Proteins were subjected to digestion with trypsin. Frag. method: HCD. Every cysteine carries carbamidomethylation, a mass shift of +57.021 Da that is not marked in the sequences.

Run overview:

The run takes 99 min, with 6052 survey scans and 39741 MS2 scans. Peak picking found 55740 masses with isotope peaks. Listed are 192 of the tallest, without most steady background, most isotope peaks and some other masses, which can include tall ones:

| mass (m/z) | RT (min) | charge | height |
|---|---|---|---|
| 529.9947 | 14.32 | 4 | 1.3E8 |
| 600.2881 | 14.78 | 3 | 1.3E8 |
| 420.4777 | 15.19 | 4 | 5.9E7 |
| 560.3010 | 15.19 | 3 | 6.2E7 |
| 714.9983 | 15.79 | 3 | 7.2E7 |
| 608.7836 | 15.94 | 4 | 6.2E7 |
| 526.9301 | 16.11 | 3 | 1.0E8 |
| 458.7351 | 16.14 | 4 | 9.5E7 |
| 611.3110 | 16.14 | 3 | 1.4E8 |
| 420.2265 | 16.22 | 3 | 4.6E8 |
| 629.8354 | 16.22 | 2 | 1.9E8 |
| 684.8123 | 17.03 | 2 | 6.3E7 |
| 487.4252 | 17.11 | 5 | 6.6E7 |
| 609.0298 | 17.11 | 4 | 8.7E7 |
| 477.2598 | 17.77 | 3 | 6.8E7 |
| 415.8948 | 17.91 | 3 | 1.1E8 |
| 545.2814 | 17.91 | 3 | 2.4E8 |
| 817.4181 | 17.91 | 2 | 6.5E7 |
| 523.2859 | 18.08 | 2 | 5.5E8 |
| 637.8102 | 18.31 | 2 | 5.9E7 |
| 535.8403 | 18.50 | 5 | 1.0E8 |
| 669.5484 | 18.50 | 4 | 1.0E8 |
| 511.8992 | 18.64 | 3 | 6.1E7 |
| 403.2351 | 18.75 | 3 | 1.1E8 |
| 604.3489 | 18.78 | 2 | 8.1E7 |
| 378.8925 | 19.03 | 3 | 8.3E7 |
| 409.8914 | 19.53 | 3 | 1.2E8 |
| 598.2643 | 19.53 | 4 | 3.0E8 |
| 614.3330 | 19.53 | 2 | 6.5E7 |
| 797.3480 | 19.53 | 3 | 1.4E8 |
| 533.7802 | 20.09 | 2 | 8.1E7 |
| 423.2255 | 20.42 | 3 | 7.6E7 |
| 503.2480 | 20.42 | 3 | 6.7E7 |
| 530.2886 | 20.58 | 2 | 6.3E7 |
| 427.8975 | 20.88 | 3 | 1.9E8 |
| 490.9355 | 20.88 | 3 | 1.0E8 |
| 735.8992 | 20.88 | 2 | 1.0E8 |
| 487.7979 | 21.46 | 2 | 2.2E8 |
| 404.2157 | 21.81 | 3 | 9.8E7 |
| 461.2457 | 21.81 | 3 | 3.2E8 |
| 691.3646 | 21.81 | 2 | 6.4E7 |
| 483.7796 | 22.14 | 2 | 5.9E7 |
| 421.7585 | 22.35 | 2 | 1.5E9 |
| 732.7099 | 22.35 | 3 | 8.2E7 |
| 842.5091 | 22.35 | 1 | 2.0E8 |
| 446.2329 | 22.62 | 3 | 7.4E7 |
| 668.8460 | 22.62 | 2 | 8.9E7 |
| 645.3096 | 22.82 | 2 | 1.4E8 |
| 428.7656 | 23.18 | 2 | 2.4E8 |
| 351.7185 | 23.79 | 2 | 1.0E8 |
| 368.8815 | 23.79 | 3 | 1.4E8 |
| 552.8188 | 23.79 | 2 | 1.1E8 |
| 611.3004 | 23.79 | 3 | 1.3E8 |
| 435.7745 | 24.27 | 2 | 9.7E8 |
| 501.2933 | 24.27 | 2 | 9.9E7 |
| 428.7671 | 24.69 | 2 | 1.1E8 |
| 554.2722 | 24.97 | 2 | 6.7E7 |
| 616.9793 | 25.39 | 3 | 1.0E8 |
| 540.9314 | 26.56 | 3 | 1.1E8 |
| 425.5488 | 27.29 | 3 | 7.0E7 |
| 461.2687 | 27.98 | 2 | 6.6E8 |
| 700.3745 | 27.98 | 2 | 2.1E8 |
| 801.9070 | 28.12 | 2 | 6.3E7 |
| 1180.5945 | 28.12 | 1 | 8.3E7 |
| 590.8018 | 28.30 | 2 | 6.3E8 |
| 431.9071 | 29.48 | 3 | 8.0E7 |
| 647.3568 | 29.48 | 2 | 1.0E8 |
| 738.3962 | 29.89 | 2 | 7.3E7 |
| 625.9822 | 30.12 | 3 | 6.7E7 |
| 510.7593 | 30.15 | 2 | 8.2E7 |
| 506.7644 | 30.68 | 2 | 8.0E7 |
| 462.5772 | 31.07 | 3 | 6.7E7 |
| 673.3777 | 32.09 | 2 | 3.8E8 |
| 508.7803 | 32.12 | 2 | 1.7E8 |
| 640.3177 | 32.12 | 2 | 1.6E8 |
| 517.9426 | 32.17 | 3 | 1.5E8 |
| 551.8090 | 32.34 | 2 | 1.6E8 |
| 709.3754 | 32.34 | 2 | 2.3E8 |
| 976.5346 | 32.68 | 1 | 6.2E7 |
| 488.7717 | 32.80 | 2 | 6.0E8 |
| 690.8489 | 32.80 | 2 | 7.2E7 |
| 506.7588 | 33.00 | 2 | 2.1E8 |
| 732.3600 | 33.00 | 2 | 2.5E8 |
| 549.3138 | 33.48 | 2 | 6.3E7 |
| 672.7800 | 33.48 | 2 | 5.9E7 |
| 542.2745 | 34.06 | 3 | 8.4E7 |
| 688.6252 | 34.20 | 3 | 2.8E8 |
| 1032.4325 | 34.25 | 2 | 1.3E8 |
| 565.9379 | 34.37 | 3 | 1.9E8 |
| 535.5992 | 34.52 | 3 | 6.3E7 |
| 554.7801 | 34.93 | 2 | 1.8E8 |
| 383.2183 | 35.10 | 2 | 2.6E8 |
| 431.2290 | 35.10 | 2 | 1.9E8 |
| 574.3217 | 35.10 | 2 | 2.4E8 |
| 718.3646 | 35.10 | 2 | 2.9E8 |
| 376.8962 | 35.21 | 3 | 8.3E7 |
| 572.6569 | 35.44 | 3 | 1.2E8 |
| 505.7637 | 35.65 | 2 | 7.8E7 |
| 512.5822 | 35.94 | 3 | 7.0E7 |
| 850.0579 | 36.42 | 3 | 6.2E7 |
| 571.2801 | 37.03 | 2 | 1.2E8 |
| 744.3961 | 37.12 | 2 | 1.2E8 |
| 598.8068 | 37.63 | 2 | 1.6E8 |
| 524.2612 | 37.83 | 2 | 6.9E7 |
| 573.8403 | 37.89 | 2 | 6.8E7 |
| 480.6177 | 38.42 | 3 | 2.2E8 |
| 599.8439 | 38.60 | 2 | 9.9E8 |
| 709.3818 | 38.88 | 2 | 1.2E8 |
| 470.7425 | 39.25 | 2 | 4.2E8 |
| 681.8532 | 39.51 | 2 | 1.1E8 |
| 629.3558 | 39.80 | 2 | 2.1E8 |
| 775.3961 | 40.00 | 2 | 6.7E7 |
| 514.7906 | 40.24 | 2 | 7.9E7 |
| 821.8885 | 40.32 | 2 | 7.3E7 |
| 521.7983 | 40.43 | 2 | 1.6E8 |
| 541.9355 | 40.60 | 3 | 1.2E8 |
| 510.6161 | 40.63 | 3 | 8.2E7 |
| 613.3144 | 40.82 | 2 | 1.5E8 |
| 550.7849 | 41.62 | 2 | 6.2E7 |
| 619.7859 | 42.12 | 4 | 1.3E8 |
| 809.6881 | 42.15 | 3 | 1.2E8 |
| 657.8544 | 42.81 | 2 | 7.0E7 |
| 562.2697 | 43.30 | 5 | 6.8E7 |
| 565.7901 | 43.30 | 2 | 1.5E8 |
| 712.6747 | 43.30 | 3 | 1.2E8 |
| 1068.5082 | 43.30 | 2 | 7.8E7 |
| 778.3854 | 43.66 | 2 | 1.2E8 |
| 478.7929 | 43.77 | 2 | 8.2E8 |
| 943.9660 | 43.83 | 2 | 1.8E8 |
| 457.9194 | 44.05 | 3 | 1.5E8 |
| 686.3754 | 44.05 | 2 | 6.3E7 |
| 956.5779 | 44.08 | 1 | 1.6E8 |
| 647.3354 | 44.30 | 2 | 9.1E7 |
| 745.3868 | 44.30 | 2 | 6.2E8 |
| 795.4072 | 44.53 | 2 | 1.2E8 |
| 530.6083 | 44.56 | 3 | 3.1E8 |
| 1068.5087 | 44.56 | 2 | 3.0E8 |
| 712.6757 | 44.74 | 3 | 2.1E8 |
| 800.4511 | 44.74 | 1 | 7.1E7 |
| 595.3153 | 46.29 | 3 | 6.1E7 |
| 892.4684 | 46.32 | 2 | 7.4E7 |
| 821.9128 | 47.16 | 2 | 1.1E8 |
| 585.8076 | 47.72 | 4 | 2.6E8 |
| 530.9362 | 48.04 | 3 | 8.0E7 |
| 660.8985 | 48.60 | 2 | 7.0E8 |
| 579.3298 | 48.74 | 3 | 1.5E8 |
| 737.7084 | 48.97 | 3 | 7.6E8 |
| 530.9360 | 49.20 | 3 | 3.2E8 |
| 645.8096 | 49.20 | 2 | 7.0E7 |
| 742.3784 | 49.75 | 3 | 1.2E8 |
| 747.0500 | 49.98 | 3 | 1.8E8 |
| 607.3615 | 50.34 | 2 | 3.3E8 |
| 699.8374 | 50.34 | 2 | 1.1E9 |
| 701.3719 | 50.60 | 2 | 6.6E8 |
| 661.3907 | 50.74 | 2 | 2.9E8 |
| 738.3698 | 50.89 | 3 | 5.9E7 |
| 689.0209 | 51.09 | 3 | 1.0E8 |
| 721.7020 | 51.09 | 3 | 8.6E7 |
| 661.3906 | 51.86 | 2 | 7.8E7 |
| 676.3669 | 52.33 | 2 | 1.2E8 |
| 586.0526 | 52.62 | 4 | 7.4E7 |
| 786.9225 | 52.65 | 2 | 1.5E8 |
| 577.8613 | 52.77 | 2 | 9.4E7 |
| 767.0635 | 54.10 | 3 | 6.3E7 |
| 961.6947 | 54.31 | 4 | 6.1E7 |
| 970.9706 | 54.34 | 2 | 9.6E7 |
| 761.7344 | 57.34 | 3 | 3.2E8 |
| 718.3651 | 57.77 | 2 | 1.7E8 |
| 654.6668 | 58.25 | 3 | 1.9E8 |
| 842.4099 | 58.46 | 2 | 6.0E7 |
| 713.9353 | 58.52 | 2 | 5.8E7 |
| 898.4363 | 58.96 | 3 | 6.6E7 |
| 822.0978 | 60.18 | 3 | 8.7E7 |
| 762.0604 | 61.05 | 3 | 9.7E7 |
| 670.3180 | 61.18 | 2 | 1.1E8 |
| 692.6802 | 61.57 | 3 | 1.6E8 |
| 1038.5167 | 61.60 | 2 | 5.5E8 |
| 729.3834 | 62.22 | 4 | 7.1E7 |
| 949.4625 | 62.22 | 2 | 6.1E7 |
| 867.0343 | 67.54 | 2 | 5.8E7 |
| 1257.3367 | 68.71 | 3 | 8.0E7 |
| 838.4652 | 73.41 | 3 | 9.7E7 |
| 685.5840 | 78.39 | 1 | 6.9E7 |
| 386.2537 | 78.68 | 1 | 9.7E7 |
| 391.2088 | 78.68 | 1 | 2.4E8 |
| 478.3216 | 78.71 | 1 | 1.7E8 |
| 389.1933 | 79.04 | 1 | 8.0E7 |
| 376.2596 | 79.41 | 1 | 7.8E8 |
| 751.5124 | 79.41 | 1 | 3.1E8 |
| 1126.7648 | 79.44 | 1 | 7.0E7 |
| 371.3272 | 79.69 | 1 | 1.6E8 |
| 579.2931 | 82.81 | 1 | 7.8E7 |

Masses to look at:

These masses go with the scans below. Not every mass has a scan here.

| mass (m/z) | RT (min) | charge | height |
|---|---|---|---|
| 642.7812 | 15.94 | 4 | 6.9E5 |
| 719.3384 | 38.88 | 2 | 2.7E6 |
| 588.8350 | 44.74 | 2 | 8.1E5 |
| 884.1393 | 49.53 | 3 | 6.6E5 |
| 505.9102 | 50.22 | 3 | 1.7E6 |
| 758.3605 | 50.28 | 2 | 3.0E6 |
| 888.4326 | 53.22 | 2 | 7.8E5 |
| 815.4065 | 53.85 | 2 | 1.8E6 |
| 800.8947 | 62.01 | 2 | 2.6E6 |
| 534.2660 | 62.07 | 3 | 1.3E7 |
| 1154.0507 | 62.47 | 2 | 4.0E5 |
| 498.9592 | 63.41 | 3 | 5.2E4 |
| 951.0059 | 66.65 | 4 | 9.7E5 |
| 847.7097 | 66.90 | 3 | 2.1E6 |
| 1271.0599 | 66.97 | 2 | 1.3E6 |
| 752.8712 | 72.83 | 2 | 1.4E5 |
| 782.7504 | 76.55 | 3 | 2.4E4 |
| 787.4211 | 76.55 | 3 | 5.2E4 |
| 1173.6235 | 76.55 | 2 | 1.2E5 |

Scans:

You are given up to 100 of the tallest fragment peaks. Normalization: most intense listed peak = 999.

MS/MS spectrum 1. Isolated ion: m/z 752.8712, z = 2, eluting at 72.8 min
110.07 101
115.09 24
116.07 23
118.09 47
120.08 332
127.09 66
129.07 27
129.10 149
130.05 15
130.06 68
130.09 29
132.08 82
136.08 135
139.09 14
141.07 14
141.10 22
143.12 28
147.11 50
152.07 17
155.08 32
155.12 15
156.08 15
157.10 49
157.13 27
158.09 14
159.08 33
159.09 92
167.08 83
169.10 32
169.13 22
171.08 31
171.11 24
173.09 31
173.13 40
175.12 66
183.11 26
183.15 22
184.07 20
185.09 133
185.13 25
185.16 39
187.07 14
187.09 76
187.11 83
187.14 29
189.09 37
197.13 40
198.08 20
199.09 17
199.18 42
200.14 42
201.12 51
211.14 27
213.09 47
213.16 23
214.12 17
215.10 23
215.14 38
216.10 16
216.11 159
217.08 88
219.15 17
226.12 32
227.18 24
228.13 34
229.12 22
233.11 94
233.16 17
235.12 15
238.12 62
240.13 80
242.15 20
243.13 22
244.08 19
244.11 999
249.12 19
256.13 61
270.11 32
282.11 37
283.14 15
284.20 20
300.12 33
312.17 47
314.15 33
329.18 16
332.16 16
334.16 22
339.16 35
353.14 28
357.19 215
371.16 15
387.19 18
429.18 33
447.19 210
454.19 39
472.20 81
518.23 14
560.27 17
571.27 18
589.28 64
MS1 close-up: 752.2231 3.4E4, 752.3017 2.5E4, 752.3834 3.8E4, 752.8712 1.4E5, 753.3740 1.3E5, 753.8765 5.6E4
Interpretation: GWLLPSFDPSATDV
Est. probability: 0.50
Competing matches: none close
Explained peaks:
m/z 118.09: y1
m/z 233.11: y2
m/z 334.16: y3
m/z 589.28: y6
m/z 244.11: b2
m/z 357.19: b3
m/z 215.10: y2-H2O
m/z 387.19: y4-H2O
m/z 571.27: y6-H2O
m/z 216.11: a2
m/z 238.12: int(PSA-H2O)
m/z 256.13: int(PSA)
m/z 282.11: int(DPS-H2O)
m/z 300.12: int(DPS)
m/z 314.15: int(PSF-H2O)
m/z 332.16: int(PSF)
m/z 371.16: int(DPSA)
m/z 447.19: int(PSFD)
m/z 472.20: int(PSATD)
m/z 120.08: imm. F
m/z 159.09: imm. W

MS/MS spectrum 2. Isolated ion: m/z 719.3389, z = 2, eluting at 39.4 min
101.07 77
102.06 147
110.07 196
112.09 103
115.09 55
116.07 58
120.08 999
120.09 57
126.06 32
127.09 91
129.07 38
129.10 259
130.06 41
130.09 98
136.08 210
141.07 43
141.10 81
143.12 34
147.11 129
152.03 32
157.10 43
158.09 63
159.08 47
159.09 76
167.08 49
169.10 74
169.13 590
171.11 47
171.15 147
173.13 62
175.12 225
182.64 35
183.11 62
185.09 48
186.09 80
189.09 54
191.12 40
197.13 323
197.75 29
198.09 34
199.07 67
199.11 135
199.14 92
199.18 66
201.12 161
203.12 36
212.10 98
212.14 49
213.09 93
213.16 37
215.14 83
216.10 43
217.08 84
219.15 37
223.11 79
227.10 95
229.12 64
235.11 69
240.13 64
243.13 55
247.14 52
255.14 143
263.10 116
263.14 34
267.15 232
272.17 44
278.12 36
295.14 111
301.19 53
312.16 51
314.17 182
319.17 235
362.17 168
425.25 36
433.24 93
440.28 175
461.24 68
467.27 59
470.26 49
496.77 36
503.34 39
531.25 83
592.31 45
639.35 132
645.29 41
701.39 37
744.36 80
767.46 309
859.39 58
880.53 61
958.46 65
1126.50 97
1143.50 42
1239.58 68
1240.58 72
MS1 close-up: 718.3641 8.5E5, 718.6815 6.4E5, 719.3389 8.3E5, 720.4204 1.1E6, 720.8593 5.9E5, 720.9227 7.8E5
Interpretation: FFGQVDVNPDGSR
Est. probability: 0.99
Competing matches: none close
Explained peaks:
m/z 175.12: y1
m/z 319.17: y3
m/z 531.25: y5
m/z 744.36: y7
m/z 859.39: y8
m/z 958.46: y9
m/z 295.14: b2
m/z 158.09: y1-NH3
m/z 267.15: a2
m/z 314.17: int(VDV)
m/z 101.07: imm. Q
m/z 112.09: imm. R-NH3
m/z 120.08: imm. F

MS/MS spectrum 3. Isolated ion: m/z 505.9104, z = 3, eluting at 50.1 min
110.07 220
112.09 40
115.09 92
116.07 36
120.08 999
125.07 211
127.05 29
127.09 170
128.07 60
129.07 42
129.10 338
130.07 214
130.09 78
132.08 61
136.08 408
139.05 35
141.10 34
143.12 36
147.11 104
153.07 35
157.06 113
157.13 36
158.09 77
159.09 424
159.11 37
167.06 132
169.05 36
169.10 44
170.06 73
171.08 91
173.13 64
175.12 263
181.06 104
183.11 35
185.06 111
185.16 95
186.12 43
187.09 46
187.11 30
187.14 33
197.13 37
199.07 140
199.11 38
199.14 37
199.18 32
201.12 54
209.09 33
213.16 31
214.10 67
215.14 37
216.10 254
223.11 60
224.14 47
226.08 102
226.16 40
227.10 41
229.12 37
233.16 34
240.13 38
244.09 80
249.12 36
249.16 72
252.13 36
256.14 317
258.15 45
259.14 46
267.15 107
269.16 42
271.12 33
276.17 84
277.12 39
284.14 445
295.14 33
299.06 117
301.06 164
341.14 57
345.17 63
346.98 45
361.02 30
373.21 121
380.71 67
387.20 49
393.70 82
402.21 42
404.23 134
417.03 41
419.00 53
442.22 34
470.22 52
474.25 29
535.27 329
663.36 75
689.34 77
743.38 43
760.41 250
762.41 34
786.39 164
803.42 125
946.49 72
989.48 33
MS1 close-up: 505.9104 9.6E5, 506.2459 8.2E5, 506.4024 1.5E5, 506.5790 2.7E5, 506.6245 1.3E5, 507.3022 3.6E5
Interpretation: NEPWWPK[Carbamyl]MQTR
Est. probability: 0.75
Competing matches: none close
Explained peaks:
m/z 175.12: y1
m/z 276.17: y2
m/z 404.23: y3
m/z 535.27: y4
m/z 803.42: y6
m/z 402.21: y6(2+)
m/z 989.48: y7
m/z 244.09: b2
m/z 341.14: b3
m/z 158.09: y1-NH3
m/z 259.14: y2-NH3
m/z 387.20: y3-NH3
m/z 689.34: y5-NH3
m/z 345.17: y5-NH3(2+)
m/z 786.39: y6-NH3
m/z 393.70: y6-NH3(2+)
m/z 226.08: b2-H2O
m/z 216.10: a2
m/z 470.22: int(PWW)
m/z 112.09: imm. R-NH3
m/z 159.09: imm. W

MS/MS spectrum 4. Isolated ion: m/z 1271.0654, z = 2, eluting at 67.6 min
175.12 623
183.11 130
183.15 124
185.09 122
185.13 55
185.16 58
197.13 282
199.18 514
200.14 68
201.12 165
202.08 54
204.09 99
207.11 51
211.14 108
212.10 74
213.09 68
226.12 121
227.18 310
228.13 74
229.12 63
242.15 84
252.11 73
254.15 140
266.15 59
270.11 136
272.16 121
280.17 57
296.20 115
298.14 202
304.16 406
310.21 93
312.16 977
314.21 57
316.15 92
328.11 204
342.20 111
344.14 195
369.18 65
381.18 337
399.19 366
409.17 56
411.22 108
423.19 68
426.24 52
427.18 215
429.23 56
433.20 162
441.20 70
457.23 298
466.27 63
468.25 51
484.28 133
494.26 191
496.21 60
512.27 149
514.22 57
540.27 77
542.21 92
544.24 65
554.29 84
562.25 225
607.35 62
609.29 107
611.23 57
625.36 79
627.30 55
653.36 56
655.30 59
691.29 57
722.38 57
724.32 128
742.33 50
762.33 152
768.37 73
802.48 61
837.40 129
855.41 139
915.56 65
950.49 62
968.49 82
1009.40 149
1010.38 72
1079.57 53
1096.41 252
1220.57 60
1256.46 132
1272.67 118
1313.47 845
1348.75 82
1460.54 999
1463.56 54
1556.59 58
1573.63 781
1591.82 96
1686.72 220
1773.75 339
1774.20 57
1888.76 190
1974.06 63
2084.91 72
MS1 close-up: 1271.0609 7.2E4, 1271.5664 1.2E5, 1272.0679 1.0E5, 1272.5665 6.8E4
Interpretation: LLDDPVDSIIFGCSSCAEEEER
Est. probability: 0.99
Competing matches: none close
Explained peaks:
m/z 175.12: y1
m/z 304.16: y2
m/z 433.20: y3
m/z 562.25: y4
m/z 691.29: y5
m/z 762.33: y6
m/z 1009.40: y8
m/z 1096.41: y9
m/z 1256.46: y10
m/z 1313.47: y11
m/z 1460.54: y12
m/z 1573.63: y13
m/z 1686.72: y14
m/z 1773.75: y15
m/z 1888.76: y16
m/z 2084.91: y18
m/z 227.18: b2
m/z 342.20: b3
m/z 457.23: b4
m/z 554.29: b5
m/z 653.36: b6
m/z 768.37: b7
m/z 855.41: b8
m/z 968.49: b9
m/z 544.24: y4-H2O
m/z 1556.59: y13-NH3
m/z 837.40: b8-H2O
m/z 950.49: b9-H2O
m/z 199.18: a2
m/z 314.21: a3
m/z 429.23: a4
m/z 625.36: a6
m/z 183.11: int(SI-H2O)
m/z 185.09: int(DP-CO)
m/z 197.13: int(PV)
m/z 201.12: int(SI)
m/z 213.09: int(DP)
m/z 229.12: int(LD)
m/z 298.14: int(DSI-H2O)
m/z 312.16: int(DPV)
m/z 316.15: int(DSI)
m/z 328.11: int(DDP)
m/z 344.14: int(LDD)
m/z 399.19: int(PVDS)
m/z 427.18: int(DDPV)
m/z 441.20: int(LDDP)
m/z 512.27: int(PVDSI)

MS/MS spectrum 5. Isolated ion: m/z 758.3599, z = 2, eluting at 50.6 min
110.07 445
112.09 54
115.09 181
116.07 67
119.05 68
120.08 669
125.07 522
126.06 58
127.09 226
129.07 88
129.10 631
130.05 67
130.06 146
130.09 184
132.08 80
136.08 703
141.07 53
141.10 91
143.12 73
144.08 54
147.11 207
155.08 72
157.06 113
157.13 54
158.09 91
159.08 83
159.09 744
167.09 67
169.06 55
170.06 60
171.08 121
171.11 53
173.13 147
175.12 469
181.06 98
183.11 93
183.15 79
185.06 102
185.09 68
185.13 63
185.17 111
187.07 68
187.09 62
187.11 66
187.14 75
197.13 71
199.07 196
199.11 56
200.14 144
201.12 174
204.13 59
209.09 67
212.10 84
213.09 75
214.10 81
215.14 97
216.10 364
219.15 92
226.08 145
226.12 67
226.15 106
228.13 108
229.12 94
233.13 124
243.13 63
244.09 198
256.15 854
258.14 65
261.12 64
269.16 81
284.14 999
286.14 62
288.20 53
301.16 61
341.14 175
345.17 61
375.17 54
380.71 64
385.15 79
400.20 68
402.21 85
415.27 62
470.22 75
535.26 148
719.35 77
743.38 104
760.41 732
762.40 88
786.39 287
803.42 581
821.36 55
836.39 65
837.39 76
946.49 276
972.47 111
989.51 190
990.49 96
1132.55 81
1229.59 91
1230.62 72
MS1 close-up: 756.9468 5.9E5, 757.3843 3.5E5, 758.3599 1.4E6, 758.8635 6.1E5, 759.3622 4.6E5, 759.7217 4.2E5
Interpretation: NEPWWPK[Carbamyl]MQTR
Est. probability: 0.90
Competing matches: none close
Explained peaks:
m/z 175.12: y1
m/z 535.26: y4
m/z 803.42: y6
m/z 402.21: y6(2+)
m/z 989.51: y7
m/z 244.09: b2
m/z 341.14: b3
m/z 158.09: y1-NH3
m/z 345.17: y5-NH3(2+)
m/z 786.39: y6-NH3
m/z 972.47: y7-NH3
m/z 226.08: b2-H2O
m/z 216.10: a2
m/z 400.20: int(PK[Carbamyl]M)
m/z 470.22: int(PWW)
m/z 112.09: imm. R-NH3
m/z 159.09: imm. W

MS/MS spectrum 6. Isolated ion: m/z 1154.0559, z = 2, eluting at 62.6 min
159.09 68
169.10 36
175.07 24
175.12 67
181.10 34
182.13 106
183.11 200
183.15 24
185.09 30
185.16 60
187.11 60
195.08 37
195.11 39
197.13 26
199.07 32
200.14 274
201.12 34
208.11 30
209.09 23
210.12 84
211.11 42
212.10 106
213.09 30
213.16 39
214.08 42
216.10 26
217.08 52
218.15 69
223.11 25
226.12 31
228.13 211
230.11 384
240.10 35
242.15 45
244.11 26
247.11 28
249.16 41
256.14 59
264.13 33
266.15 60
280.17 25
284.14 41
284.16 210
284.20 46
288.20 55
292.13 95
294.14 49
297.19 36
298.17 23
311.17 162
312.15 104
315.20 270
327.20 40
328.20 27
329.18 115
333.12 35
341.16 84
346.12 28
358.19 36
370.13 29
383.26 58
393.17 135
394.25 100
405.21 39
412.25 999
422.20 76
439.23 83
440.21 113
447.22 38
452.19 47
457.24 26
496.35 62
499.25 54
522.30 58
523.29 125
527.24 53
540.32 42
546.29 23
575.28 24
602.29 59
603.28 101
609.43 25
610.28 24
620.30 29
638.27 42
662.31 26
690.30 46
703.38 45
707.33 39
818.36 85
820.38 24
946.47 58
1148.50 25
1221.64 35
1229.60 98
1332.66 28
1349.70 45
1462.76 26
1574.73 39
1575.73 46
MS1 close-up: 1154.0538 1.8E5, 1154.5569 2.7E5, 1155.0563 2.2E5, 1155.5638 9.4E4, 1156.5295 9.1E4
Interpretation: QVTQYISEEPWGWYQPPAK
Est. probability: 0.99
Competing matches: none close
Explained peaks:
m/z 218.15: y2
m/z 315.20: y3
m/z 412.25: y4
m/z 540.32: y5
m/z 703.38: y6
m/z 946.47: y8
m/z 1229.60: y10
m/z 1574.73: y13
m/z 228.13: b2
m/z 329.18: b3
m/z 457.24: b4
m/z 620.30: b5
m/z 201.12: y2-NH3
m/z 297.19: y3-H2O
m/z 298.17: y3-NH3
m/z 394.25: y4-H2O
m/z 523.29: y5-NH3
m/z 210.12: b2-H2O
m/z 211.11: b2-NH3
m/z 311.17: b3-H2O
m/z 312.15: b3-NH3
m/z 439.23: b4-H2O
m/z 440.21: b4-NH3
m/z 602.29: b5-H2O
m/z 603.28: b5-NH3
m/z 200.14: a2
m/z 169.10: int(PA)
m/z 195.11: int(PP)
m/z 199.07: int(SE-H2O)
m/z 212.10: int(TQ-H2O)
m/z 217.08: int(SE)
m/z 226.12: int(QP)
m/z 230.11: int(TQ)
m/z 244.11: int(WG)
m/z 256.14: int(PW-CO)
m/z 264.13: int(QY-CO)
m/z 266.15: int(PPA)
m/z 284.14: int(PW)
m/z 292.13: int(QY)
m/z 341.16: int(PWG)
m/z 346.12: int(SEE)
m/z 393.17: int(TQY)
m/z 405.21: int(QYI)
m/z 527.24: int(PWGW)
m/z 690.30: int(PWGWY)
m/z 818.36: int(PWGWYQ)
m/z 159.09: imm. W
m/z 1575.73: y13+i

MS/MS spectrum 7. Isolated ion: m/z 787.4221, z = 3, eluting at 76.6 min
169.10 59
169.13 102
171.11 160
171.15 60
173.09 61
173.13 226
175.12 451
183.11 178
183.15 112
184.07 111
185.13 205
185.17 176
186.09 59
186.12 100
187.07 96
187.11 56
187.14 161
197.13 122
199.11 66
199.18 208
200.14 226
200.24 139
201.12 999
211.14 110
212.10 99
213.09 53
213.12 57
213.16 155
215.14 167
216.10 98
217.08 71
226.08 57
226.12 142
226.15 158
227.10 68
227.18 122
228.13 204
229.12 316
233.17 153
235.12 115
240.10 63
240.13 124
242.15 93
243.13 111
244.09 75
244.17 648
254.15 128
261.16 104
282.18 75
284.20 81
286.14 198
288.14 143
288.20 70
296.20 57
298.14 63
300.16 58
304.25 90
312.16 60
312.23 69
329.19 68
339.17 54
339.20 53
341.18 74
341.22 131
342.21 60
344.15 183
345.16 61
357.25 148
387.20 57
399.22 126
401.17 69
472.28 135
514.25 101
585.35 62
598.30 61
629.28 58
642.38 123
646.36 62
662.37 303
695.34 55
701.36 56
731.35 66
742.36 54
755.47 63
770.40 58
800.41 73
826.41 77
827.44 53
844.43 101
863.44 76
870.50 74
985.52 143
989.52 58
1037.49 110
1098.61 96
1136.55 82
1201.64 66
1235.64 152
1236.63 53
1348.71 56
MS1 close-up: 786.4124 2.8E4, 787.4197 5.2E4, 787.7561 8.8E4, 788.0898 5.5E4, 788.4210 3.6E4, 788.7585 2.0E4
Interpretation: unassigned

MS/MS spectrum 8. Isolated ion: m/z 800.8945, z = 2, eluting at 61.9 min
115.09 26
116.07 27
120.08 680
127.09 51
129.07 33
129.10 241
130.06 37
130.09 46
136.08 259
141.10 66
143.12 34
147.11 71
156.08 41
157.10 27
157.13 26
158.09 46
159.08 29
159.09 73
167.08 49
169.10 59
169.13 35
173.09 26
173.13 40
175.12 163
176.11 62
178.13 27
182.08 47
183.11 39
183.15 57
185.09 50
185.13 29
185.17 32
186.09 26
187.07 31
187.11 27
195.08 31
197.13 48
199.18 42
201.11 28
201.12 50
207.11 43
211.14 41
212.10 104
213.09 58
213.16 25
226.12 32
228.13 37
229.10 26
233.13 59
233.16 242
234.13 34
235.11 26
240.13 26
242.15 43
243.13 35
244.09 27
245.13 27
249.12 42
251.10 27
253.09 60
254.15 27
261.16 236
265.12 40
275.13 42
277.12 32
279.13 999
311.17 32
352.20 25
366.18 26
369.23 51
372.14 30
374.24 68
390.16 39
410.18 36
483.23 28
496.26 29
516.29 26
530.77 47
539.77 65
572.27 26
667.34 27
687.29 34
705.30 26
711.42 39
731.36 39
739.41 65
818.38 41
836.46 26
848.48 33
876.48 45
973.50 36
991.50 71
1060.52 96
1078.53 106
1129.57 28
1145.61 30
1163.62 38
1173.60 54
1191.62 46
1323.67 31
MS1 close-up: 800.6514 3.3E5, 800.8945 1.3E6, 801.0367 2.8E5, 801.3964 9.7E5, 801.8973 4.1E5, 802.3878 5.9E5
Interpretation: LFLLDHHDSIMPY
Est. probability: 0.95
Competing matches: none close
Explained peaks:
m/z 182.08: y1
m/z 279.13: y2
m/z 410.18: y3
m/z 261.16: b2
m/z 374.24: b3
m/z 739.41: b6
m/z 991.50: b8
m/z 1078.53: b9
m/z 539.77: b9(2+)
m/z 1191.62: b10
m/z 1060.52: b9-H2O
m/z 530.77: b9-H2O(2+)
m/z 1173.60: b10-H2O
m/z 233.16: a2
m/z 711.42: a6
m/z 1163.62: a10
m/z 173.13: int(SI-CO)
m/z 183.11: int(SI-H2O)
m/z 201.11: int(MP-CO)
m/z 201.12: int(SI)
m/z 229.10: int(MP)
m/z 253.09: int(DH)
m/z 275.13: int(HH)
m/z 366.18: int(LDH)
m/z 390.16: int(DHH)
m/z 120.08: imm. F
m/z 136.08: imm. Y

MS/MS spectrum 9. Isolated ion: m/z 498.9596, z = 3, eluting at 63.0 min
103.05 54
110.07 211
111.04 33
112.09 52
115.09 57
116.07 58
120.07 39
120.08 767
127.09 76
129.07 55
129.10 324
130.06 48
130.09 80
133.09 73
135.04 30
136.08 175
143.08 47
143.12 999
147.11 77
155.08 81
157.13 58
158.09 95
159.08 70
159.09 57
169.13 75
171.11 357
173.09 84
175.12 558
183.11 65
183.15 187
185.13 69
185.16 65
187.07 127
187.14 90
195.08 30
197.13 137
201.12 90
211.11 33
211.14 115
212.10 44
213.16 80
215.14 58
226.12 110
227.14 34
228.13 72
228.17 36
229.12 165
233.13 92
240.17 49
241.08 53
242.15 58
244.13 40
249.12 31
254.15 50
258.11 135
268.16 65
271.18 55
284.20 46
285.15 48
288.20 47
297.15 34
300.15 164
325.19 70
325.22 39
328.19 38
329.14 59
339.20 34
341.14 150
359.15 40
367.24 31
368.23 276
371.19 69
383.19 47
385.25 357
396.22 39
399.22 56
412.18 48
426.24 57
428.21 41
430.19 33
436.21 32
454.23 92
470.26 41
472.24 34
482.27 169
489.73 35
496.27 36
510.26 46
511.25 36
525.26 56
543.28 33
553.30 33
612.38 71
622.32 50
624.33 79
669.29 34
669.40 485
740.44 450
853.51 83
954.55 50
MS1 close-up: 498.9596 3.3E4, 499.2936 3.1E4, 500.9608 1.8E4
Interpretation: AVLDAATIAGLNPLR
Est. probability: 0.99
Competing matches: none close
Explained peaks:
m/z 175.12: y1
m/z 288.20: y2
m/z 385.25: y3
m/z 612.38: y5
m/z 669.40: y6
m/z 740.44: y7
m/z 853.51: y8
m/z 171.11: b2
m/z 284.20: b3
m/z 399.22: b4
m/z 470.26: b5
m/z 158.09: y1-NH3
m/z 271.18: y2-NH3
m/z 368.23: y3-NH3
m/z 482.27: y4-NH3
m/z 624.33: b7-H2O
m/z 143.12: a2
m/z 226.12: int(AAT-H2O)
m/z 242.15: int(IAG)
m/z 244.13: int(AAT)
m/z 258.11: int(DAA)
m/z 285.15: int(GLN)
m/z 300.15: int(LDA)
m/z 325.19: int(LNP)
m/z 328.19: int(VLD)
m/z 359.15: int(DAAT)
m/z 112.09: imm. R-NH3

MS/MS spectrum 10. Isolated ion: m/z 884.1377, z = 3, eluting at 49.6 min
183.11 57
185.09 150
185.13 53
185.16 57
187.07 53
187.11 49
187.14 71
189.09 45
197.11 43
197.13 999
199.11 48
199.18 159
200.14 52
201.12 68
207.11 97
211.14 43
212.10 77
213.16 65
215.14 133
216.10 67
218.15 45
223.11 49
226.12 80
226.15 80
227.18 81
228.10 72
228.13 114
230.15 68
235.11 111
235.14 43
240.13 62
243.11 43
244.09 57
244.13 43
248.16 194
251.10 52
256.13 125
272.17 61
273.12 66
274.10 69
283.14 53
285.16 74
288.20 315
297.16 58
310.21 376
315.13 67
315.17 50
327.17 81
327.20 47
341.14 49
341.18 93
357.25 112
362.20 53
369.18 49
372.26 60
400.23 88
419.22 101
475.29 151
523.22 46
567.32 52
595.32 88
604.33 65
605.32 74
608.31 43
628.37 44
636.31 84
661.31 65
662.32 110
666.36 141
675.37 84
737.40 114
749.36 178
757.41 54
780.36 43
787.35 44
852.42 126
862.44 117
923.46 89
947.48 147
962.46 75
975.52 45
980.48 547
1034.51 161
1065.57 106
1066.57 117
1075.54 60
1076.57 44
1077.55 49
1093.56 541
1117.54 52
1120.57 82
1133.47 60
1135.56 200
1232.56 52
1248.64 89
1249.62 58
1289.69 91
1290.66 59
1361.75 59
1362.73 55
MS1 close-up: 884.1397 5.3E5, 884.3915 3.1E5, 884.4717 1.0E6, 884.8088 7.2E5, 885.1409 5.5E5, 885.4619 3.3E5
Interpretation: VTASVHAADAGIPVIITSGNTAENLTK
Est. probability: 0.99
Competing matches: none close
Explained peaks:
m/z 248.16: y2
m/z 475.29: y4
m/z 604.33: y5
m/z 675.37: y6
m/z 947.48: y9
m/z 1034.51: y10
m/z 1135.56: y11
m/z 1248.64: y12
m/z 1361.75: y13
m/z 201.12: b2
m/z 595.32: b6
m/z 666.36: b7
m/z 737.40: b8
m/z 852.42: b9
m/z 923.46: b10
m/z 980.48: b11
m/z 1093.56: b12
m/z 1289.69: b14
m/z 230.15: y2-H2O
m/z 1117.54: y11-H2O
m/z 183.11: b2-H2O
m/z 341.18: b4-H2O
m/z 962.46: b11-H2O
m/z 1075.54: b12-H2O
m/z 567.32: a6
m/z 1065.57: a12
m/z 244.09: int(DAG)
m/z 273.12: int(GNT)
m/z 310.21: int(IPV)
m/z 315.13: int(AEN)
m/z 1066.57: a12+i

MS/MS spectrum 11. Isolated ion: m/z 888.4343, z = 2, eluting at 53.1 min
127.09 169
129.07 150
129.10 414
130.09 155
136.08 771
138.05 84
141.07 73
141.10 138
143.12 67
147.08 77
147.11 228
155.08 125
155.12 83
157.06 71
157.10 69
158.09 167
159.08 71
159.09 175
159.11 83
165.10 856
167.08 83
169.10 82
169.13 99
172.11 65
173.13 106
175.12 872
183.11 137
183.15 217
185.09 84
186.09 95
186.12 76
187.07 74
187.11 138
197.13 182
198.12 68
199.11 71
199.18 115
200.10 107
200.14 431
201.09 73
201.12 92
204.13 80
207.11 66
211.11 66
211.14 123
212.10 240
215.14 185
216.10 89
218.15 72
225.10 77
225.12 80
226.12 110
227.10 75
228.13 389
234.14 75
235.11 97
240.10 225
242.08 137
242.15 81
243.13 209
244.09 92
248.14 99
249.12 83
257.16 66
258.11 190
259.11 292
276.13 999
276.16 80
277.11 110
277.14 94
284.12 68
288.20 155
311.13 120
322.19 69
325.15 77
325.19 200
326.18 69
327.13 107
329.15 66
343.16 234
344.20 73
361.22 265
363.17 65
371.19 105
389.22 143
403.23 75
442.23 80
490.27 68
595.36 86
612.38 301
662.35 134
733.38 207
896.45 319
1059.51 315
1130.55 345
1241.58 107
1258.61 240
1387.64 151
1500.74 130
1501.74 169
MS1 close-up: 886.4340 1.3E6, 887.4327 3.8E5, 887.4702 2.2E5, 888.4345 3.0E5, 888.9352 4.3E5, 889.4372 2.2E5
Interpretation: FQLEQAYYATAESVR
Est. probability: 0.99
Competing matches: none close
Explained peaks:
m/z 175.12: y1
m/z 361.22: y3
m/z 490.27: y4
m/z 662.35: y6
m/z 733.38: y7
m/z 896.45: y8
m/z 1059.51: y9
m/z 1130.55: y10
m/z 1258.61: y11
m/z 1387.64: y12
m/z 1500.74: y13
m/z 276.13: b2
m/z 389.22: b3
m/z 158.09: y1-NH3
m/z 257.16: y2-NH3
m/z 344.20: y3-NH3
m/z 1241.58: y11-NH3
m/z 259.11: b2-NH3
m/z 248.14: a2
m/z 311.13: int(EQA-H2O)
m/z 329.15: int(EQA)
m/z 363.17: int(QAY)
m/z 371.19: int(QLE)
m/z 442.23: int(LEQA)
m/z 136.08: imm. Y
m/z 1501.74: y13+i

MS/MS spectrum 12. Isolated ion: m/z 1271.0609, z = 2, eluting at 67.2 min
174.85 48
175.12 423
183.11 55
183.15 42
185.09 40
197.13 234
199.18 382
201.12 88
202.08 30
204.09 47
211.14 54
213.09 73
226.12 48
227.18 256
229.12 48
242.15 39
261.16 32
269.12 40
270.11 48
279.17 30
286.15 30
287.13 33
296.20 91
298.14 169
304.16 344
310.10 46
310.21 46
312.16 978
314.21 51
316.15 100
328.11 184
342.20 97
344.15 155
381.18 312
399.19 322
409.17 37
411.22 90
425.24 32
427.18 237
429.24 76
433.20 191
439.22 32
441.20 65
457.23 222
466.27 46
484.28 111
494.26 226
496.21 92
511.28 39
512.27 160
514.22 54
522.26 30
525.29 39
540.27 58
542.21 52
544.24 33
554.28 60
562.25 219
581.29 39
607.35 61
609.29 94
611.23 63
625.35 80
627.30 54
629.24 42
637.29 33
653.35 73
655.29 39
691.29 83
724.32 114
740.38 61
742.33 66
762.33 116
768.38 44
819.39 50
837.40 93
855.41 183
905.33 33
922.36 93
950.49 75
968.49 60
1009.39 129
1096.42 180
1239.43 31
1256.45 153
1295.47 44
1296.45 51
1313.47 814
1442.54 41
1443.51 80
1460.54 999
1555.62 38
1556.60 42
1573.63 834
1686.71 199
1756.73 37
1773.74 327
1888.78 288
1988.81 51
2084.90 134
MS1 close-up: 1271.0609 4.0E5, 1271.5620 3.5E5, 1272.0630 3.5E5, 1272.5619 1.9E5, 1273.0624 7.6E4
The same precursor as scan 4 and at about the same time. Recurring here: that scan's y10, y11, y12, y13, y14, y15, y16 and y18.
Interpretation: LLDDPVDSIIFGCSSCAEEEER
Est. probability: 0.99
Competing matches: none close
Explained peaks:
m/z 175.12: y1
m/z 304.16: y2
m/z 433.20: y3
m/z 562.25: y4
m/z 691.29: y5
m/z 762.33: y6
m/z 922.36: y7
m/z 1009.39: y8
m/z 1096.42: y9
m/z 1256.45: y10
m/z 1313.47: y11
m/z 1460.54: y12
m/z 1573.63: y13
m/z 1686.71: y14
m/z 1773.74: y15
m/z 1888.78: y16
m/z 2084.90: y18
m/z 227.18: b2
m/z 342.20: b3
m/z 457.23: b4
m/z 554.28: b5
m/z 653.35: b6
m/z 768.38: b7
m/z 855.41: b8
m/z 968.49: b9
m/z 286.15: y2-H2O
m/z 287.13: y2-NH3
m/z 544.24: y4-H2O
m/z 905.33: y7-NH3
m/z 1239.43: y10-NH3
m/z 1295.47: y11-H2O
m/z 1296.45: y11-NH3
m/z 1442.54: y12-H2O
m/z 1443.51: y12-NH3
m/z 1555.62: y13-H2O
m/z 1556.60: y13-NH3
m/z 1756.73: y15-NH3
m/z 439.22: b4-H2O
m/z 837.40: b8-H2O
m/z 950.49: b9-H2O
m/z 199.18: a2
m/z 314.21: a3
m/z 429.24: a4
m/z 625.35: a6
m/z 740.38: a7
m/z 183.11: int(SI-H2O)
m/z 185.09: int(DP-CO)
m/z 197.13: int(PV)
m/z 201.12: int(SI)
m/z 213.09: int(DP)
m/z 229.12: int(LD)
m/z 261.16: int(IF)
m/z 298.14: int(DSI-H2O)
m/z 312.16: int(DPV)
m/z 316.15: int(DSI)
m/z 328.11: int(DDP)
m/z 344.15: int(LDD)
m/z 399.19: int(PVDS)
m/z 427.18: int(DDPV)
m/z 441.20: int(LDDP)
m/z 512.27: int(PVDSI)

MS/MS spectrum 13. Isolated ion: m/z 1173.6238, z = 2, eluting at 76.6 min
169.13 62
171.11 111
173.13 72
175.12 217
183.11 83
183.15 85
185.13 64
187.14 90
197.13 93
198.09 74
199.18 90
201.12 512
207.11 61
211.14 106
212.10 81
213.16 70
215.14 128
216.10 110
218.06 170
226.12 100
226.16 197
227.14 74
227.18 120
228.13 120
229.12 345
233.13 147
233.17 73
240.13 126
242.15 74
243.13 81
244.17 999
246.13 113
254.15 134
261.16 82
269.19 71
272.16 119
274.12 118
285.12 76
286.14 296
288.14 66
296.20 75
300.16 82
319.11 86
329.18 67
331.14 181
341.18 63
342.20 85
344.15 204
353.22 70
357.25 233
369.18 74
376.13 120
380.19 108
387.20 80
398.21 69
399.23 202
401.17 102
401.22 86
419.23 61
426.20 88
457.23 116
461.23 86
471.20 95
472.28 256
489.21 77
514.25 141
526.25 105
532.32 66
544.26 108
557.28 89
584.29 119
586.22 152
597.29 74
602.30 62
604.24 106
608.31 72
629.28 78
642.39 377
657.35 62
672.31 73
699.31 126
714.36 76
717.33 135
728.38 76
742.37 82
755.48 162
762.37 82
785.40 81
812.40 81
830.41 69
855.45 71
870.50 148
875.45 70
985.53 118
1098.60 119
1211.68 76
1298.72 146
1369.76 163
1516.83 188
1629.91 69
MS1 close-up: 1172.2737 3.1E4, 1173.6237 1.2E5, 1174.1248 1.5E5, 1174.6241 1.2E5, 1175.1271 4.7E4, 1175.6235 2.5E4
Interpretation: DIGTGCLLFASLLDDIGIDLPK
Est. probability: 0.90
Competing matches: none close
Explained peaks:
m/z 244.17: y2
m/z 357.25: y3
m/z 472.28: y4
m/z 642.39: y6
m/z 755.48: y7
m/z 870.50: y8
m/z 985.53: y9
m/z 1098.60: y10
m/z 1211.68: y11
m/z 1298.72: y12
m/z 1369.76: y13
m/z 1516.83: y14
m/z 1629.91: y15
m/z 229.12: b2
m/z 286.14: b3
m/z 604.24: b6
m/z 717.33: b7
m/z 830.41: b8
m/z 226.16: y2-H2O
m/z 227.14: y2-NH3
m/z 369.18: b4-H2O
m/z 426.20: b5-H2O
m/z 586.22: b6-H2O
m/z 699.31: b7-H2O
m/z 812.40: b8-H2O
m/z 201.12: a2
m/z 171.11: int(IG)
m/z 183.15: int(LP-CO)
m/z 198.09: int(GTG-H2O)
m/z 199.18: int(LL-CO)
m/z 211.14: int(LP)
m/z 216.10: int(GTG)
m/z 218.06: int(GC)
m/z 227.18: int(LL)
m/z 233.17: int(LF-CO)
m/z 246.13: int(CL-CO)
m/z 261.16: int(LF)
m/z 274.12: int(CL)
m/z 319.11: int(TGC)
m/z 329.18: int(IGTG)
m/z 331.14: int(GCL)
m/z 342.20: int(LLD)
m/z 344.15: int(LDD)
m/z 376.13: int(GTGC)
m/z 399.23: int(DIGI)
m/z 401.17: int(DDIG)
m/z 419.23: int(LFAS)
m/z 457.23: int(LLDD)

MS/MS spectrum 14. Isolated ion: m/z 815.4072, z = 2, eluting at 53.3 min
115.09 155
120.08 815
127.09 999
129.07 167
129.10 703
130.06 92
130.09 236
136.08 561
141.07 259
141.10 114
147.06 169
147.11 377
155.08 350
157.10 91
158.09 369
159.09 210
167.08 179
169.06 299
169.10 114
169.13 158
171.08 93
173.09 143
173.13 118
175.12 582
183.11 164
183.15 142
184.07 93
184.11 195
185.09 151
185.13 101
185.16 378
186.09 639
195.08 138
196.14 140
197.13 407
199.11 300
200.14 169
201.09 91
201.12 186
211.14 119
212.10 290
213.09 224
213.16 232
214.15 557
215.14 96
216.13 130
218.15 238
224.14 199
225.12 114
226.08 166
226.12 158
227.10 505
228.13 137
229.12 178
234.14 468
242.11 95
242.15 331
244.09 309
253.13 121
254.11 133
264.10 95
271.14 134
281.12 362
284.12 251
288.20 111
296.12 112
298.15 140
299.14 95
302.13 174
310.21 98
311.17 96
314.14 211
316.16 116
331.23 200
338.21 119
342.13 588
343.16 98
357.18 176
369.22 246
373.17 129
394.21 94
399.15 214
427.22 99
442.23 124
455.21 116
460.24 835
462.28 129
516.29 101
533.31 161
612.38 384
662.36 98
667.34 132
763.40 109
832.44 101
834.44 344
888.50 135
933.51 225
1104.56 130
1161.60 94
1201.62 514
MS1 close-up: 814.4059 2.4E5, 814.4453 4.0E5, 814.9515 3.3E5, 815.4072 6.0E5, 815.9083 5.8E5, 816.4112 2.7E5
Interpretation: NAGPEDLVATEAMLAK
Est. probability: 0.90
Competing matches: none close
Explained peaks:
m/z 147.11: y1
m/z 218.15: y2
m/z 331.23: y3
m/z 462.28: y4
m/z 533.31: y5
m/z 662.36: y6
m/z 763.40: y7
m/z 834.44: y8
m/z 933.51: y9
m/z 186.09: b2
m/z 129.10: y1-H2O
m/z 130.09: y1-NH3
m/z 200.14: y2-H2O
m/z 201.12: y2-NH3
m/z 169.06: b2-NH3
m/z 226.08: b3-NH3
m/z 158.09: a2

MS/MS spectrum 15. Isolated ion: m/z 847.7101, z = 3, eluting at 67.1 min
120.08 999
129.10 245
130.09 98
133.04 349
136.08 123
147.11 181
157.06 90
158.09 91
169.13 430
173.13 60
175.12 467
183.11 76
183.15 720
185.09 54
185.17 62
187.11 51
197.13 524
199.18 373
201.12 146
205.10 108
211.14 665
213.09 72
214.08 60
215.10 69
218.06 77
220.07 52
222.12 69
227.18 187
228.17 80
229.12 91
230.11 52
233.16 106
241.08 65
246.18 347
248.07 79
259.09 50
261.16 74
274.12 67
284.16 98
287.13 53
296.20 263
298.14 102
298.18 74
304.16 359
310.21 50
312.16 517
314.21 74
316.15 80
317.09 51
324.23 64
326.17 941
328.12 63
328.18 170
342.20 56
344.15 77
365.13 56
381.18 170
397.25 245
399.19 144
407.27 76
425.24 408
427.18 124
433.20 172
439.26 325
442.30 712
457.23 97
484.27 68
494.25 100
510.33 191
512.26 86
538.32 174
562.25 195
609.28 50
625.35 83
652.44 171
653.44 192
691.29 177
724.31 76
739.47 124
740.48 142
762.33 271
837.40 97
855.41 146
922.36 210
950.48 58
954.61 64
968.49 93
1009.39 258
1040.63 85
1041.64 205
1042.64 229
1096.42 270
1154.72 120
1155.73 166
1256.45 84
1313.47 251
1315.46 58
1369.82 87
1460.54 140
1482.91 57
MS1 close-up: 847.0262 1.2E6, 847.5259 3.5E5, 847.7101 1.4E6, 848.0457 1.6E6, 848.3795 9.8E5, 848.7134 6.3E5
Same neutral mass as scan 12, in a different charge state and at about the same time. Recurring here: scan 12's y5, y6, y7, y8, y9, y10, y11 and y12.
Interpretation: LLDDPVDSIIFGCSSCAEEEER
Est. probability: 0.99
Competing matches: none close
Explained peaks:
m/z 175.12: y1
m/z 304.16: y2
m/z 433.20: y3
m/z 562.25: y4
m/z 691.29: y5
m/z 762.33: y6
m/z 922.36: y7
m/z 1009.39: y8
m/z 1096.42: y9
m/z 1256.45: y10
m/z 1313.47: y11
m/z 1460.54: y12
m/z 227.18: b2
m/z 342.20: b3
m/z 457.23: b4
m/z 855.41: b8
m/z 968.49: b9
m/z 158.09: y1-NH3
m/z 287.13: y2-NH3
m/z 837.40: b8-H2O
m/z 950.48: b9-H2O
m/z 199.18: a2
m/z 314.21: a3
m/z 298.14: int(DSI-H2O)
m/z 312.16: int(DPV)
m/z 316.15: int(DSI)
m/z 328.12: int(DDP)
m/z 344.15: int(LDD)
m/z 365.13: int(FGC)
m/z 399.19: int(PVDS)
m/z 427.18: int(DDPV)
m/z 120.08: imm. F
m/z 133.04: imm. C(cam)

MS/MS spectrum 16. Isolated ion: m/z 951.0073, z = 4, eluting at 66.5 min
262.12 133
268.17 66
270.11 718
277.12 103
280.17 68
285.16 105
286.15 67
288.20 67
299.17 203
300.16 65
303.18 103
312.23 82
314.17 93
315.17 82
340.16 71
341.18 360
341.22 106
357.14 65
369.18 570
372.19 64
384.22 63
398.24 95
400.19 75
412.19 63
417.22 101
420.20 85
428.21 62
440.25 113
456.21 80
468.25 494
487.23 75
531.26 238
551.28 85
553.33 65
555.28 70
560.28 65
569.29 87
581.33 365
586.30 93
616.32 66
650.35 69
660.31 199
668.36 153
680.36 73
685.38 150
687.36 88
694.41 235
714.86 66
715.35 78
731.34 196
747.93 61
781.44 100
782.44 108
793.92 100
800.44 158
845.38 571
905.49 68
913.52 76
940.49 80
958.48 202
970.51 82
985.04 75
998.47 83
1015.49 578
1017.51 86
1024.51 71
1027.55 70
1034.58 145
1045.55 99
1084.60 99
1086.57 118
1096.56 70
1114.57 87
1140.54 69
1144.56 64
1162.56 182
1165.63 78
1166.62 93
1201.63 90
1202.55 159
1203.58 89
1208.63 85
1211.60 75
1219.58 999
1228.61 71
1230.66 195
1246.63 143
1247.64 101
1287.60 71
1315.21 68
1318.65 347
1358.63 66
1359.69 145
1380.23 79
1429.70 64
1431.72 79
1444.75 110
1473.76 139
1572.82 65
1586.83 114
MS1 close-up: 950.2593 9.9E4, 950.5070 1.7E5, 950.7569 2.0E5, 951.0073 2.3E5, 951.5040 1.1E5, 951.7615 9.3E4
Interpretation: no confident match

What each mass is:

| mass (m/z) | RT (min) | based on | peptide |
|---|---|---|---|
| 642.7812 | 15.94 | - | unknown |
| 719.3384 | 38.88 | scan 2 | FFGQVDVNPDGSR |
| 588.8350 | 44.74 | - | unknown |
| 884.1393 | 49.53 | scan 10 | VTASVHAADAGIPVIITSGNTAENLTK |
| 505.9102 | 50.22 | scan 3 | NEPWWPK[Carbamyl]MQTR (uncertain) |
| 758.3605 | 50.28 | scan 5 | NEPWWPK[Carbamyl]MQTR |
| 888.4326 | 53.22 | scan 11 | FQLEQAYYATAESVR |
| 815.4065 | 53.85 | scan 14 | NAGPEDLVATEAMLAK |
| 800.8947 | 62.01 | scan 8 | LFLLDHHDSIMPY |
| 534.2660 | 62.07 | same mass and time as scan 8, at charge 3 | LFLLDHHDSIMPY |
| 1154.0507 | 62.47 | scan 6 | QVTQYISEEPWGWYQPPAK |
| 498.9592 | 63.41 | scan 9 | AVLDAATIAGLNPLR |
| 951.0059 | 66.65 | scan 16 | unknown |
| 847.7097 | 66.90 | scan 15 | LLDDPVDSIIFGCSSCAEEEER |
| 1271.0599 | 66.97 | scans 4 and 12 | LLDDPVDSIIFGCSSCAEEEER |
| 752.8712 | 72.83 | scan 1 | GWLLPSFDPSATDV (uncertain) |
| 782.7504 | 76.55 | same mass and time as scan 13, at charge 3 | DIGTGCLLFASLLDDIGIDLPK |
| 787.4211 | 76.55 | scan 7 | unknown |
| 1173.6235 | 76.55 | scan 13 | DIGTGCLLFASLLDDIGIDLPK |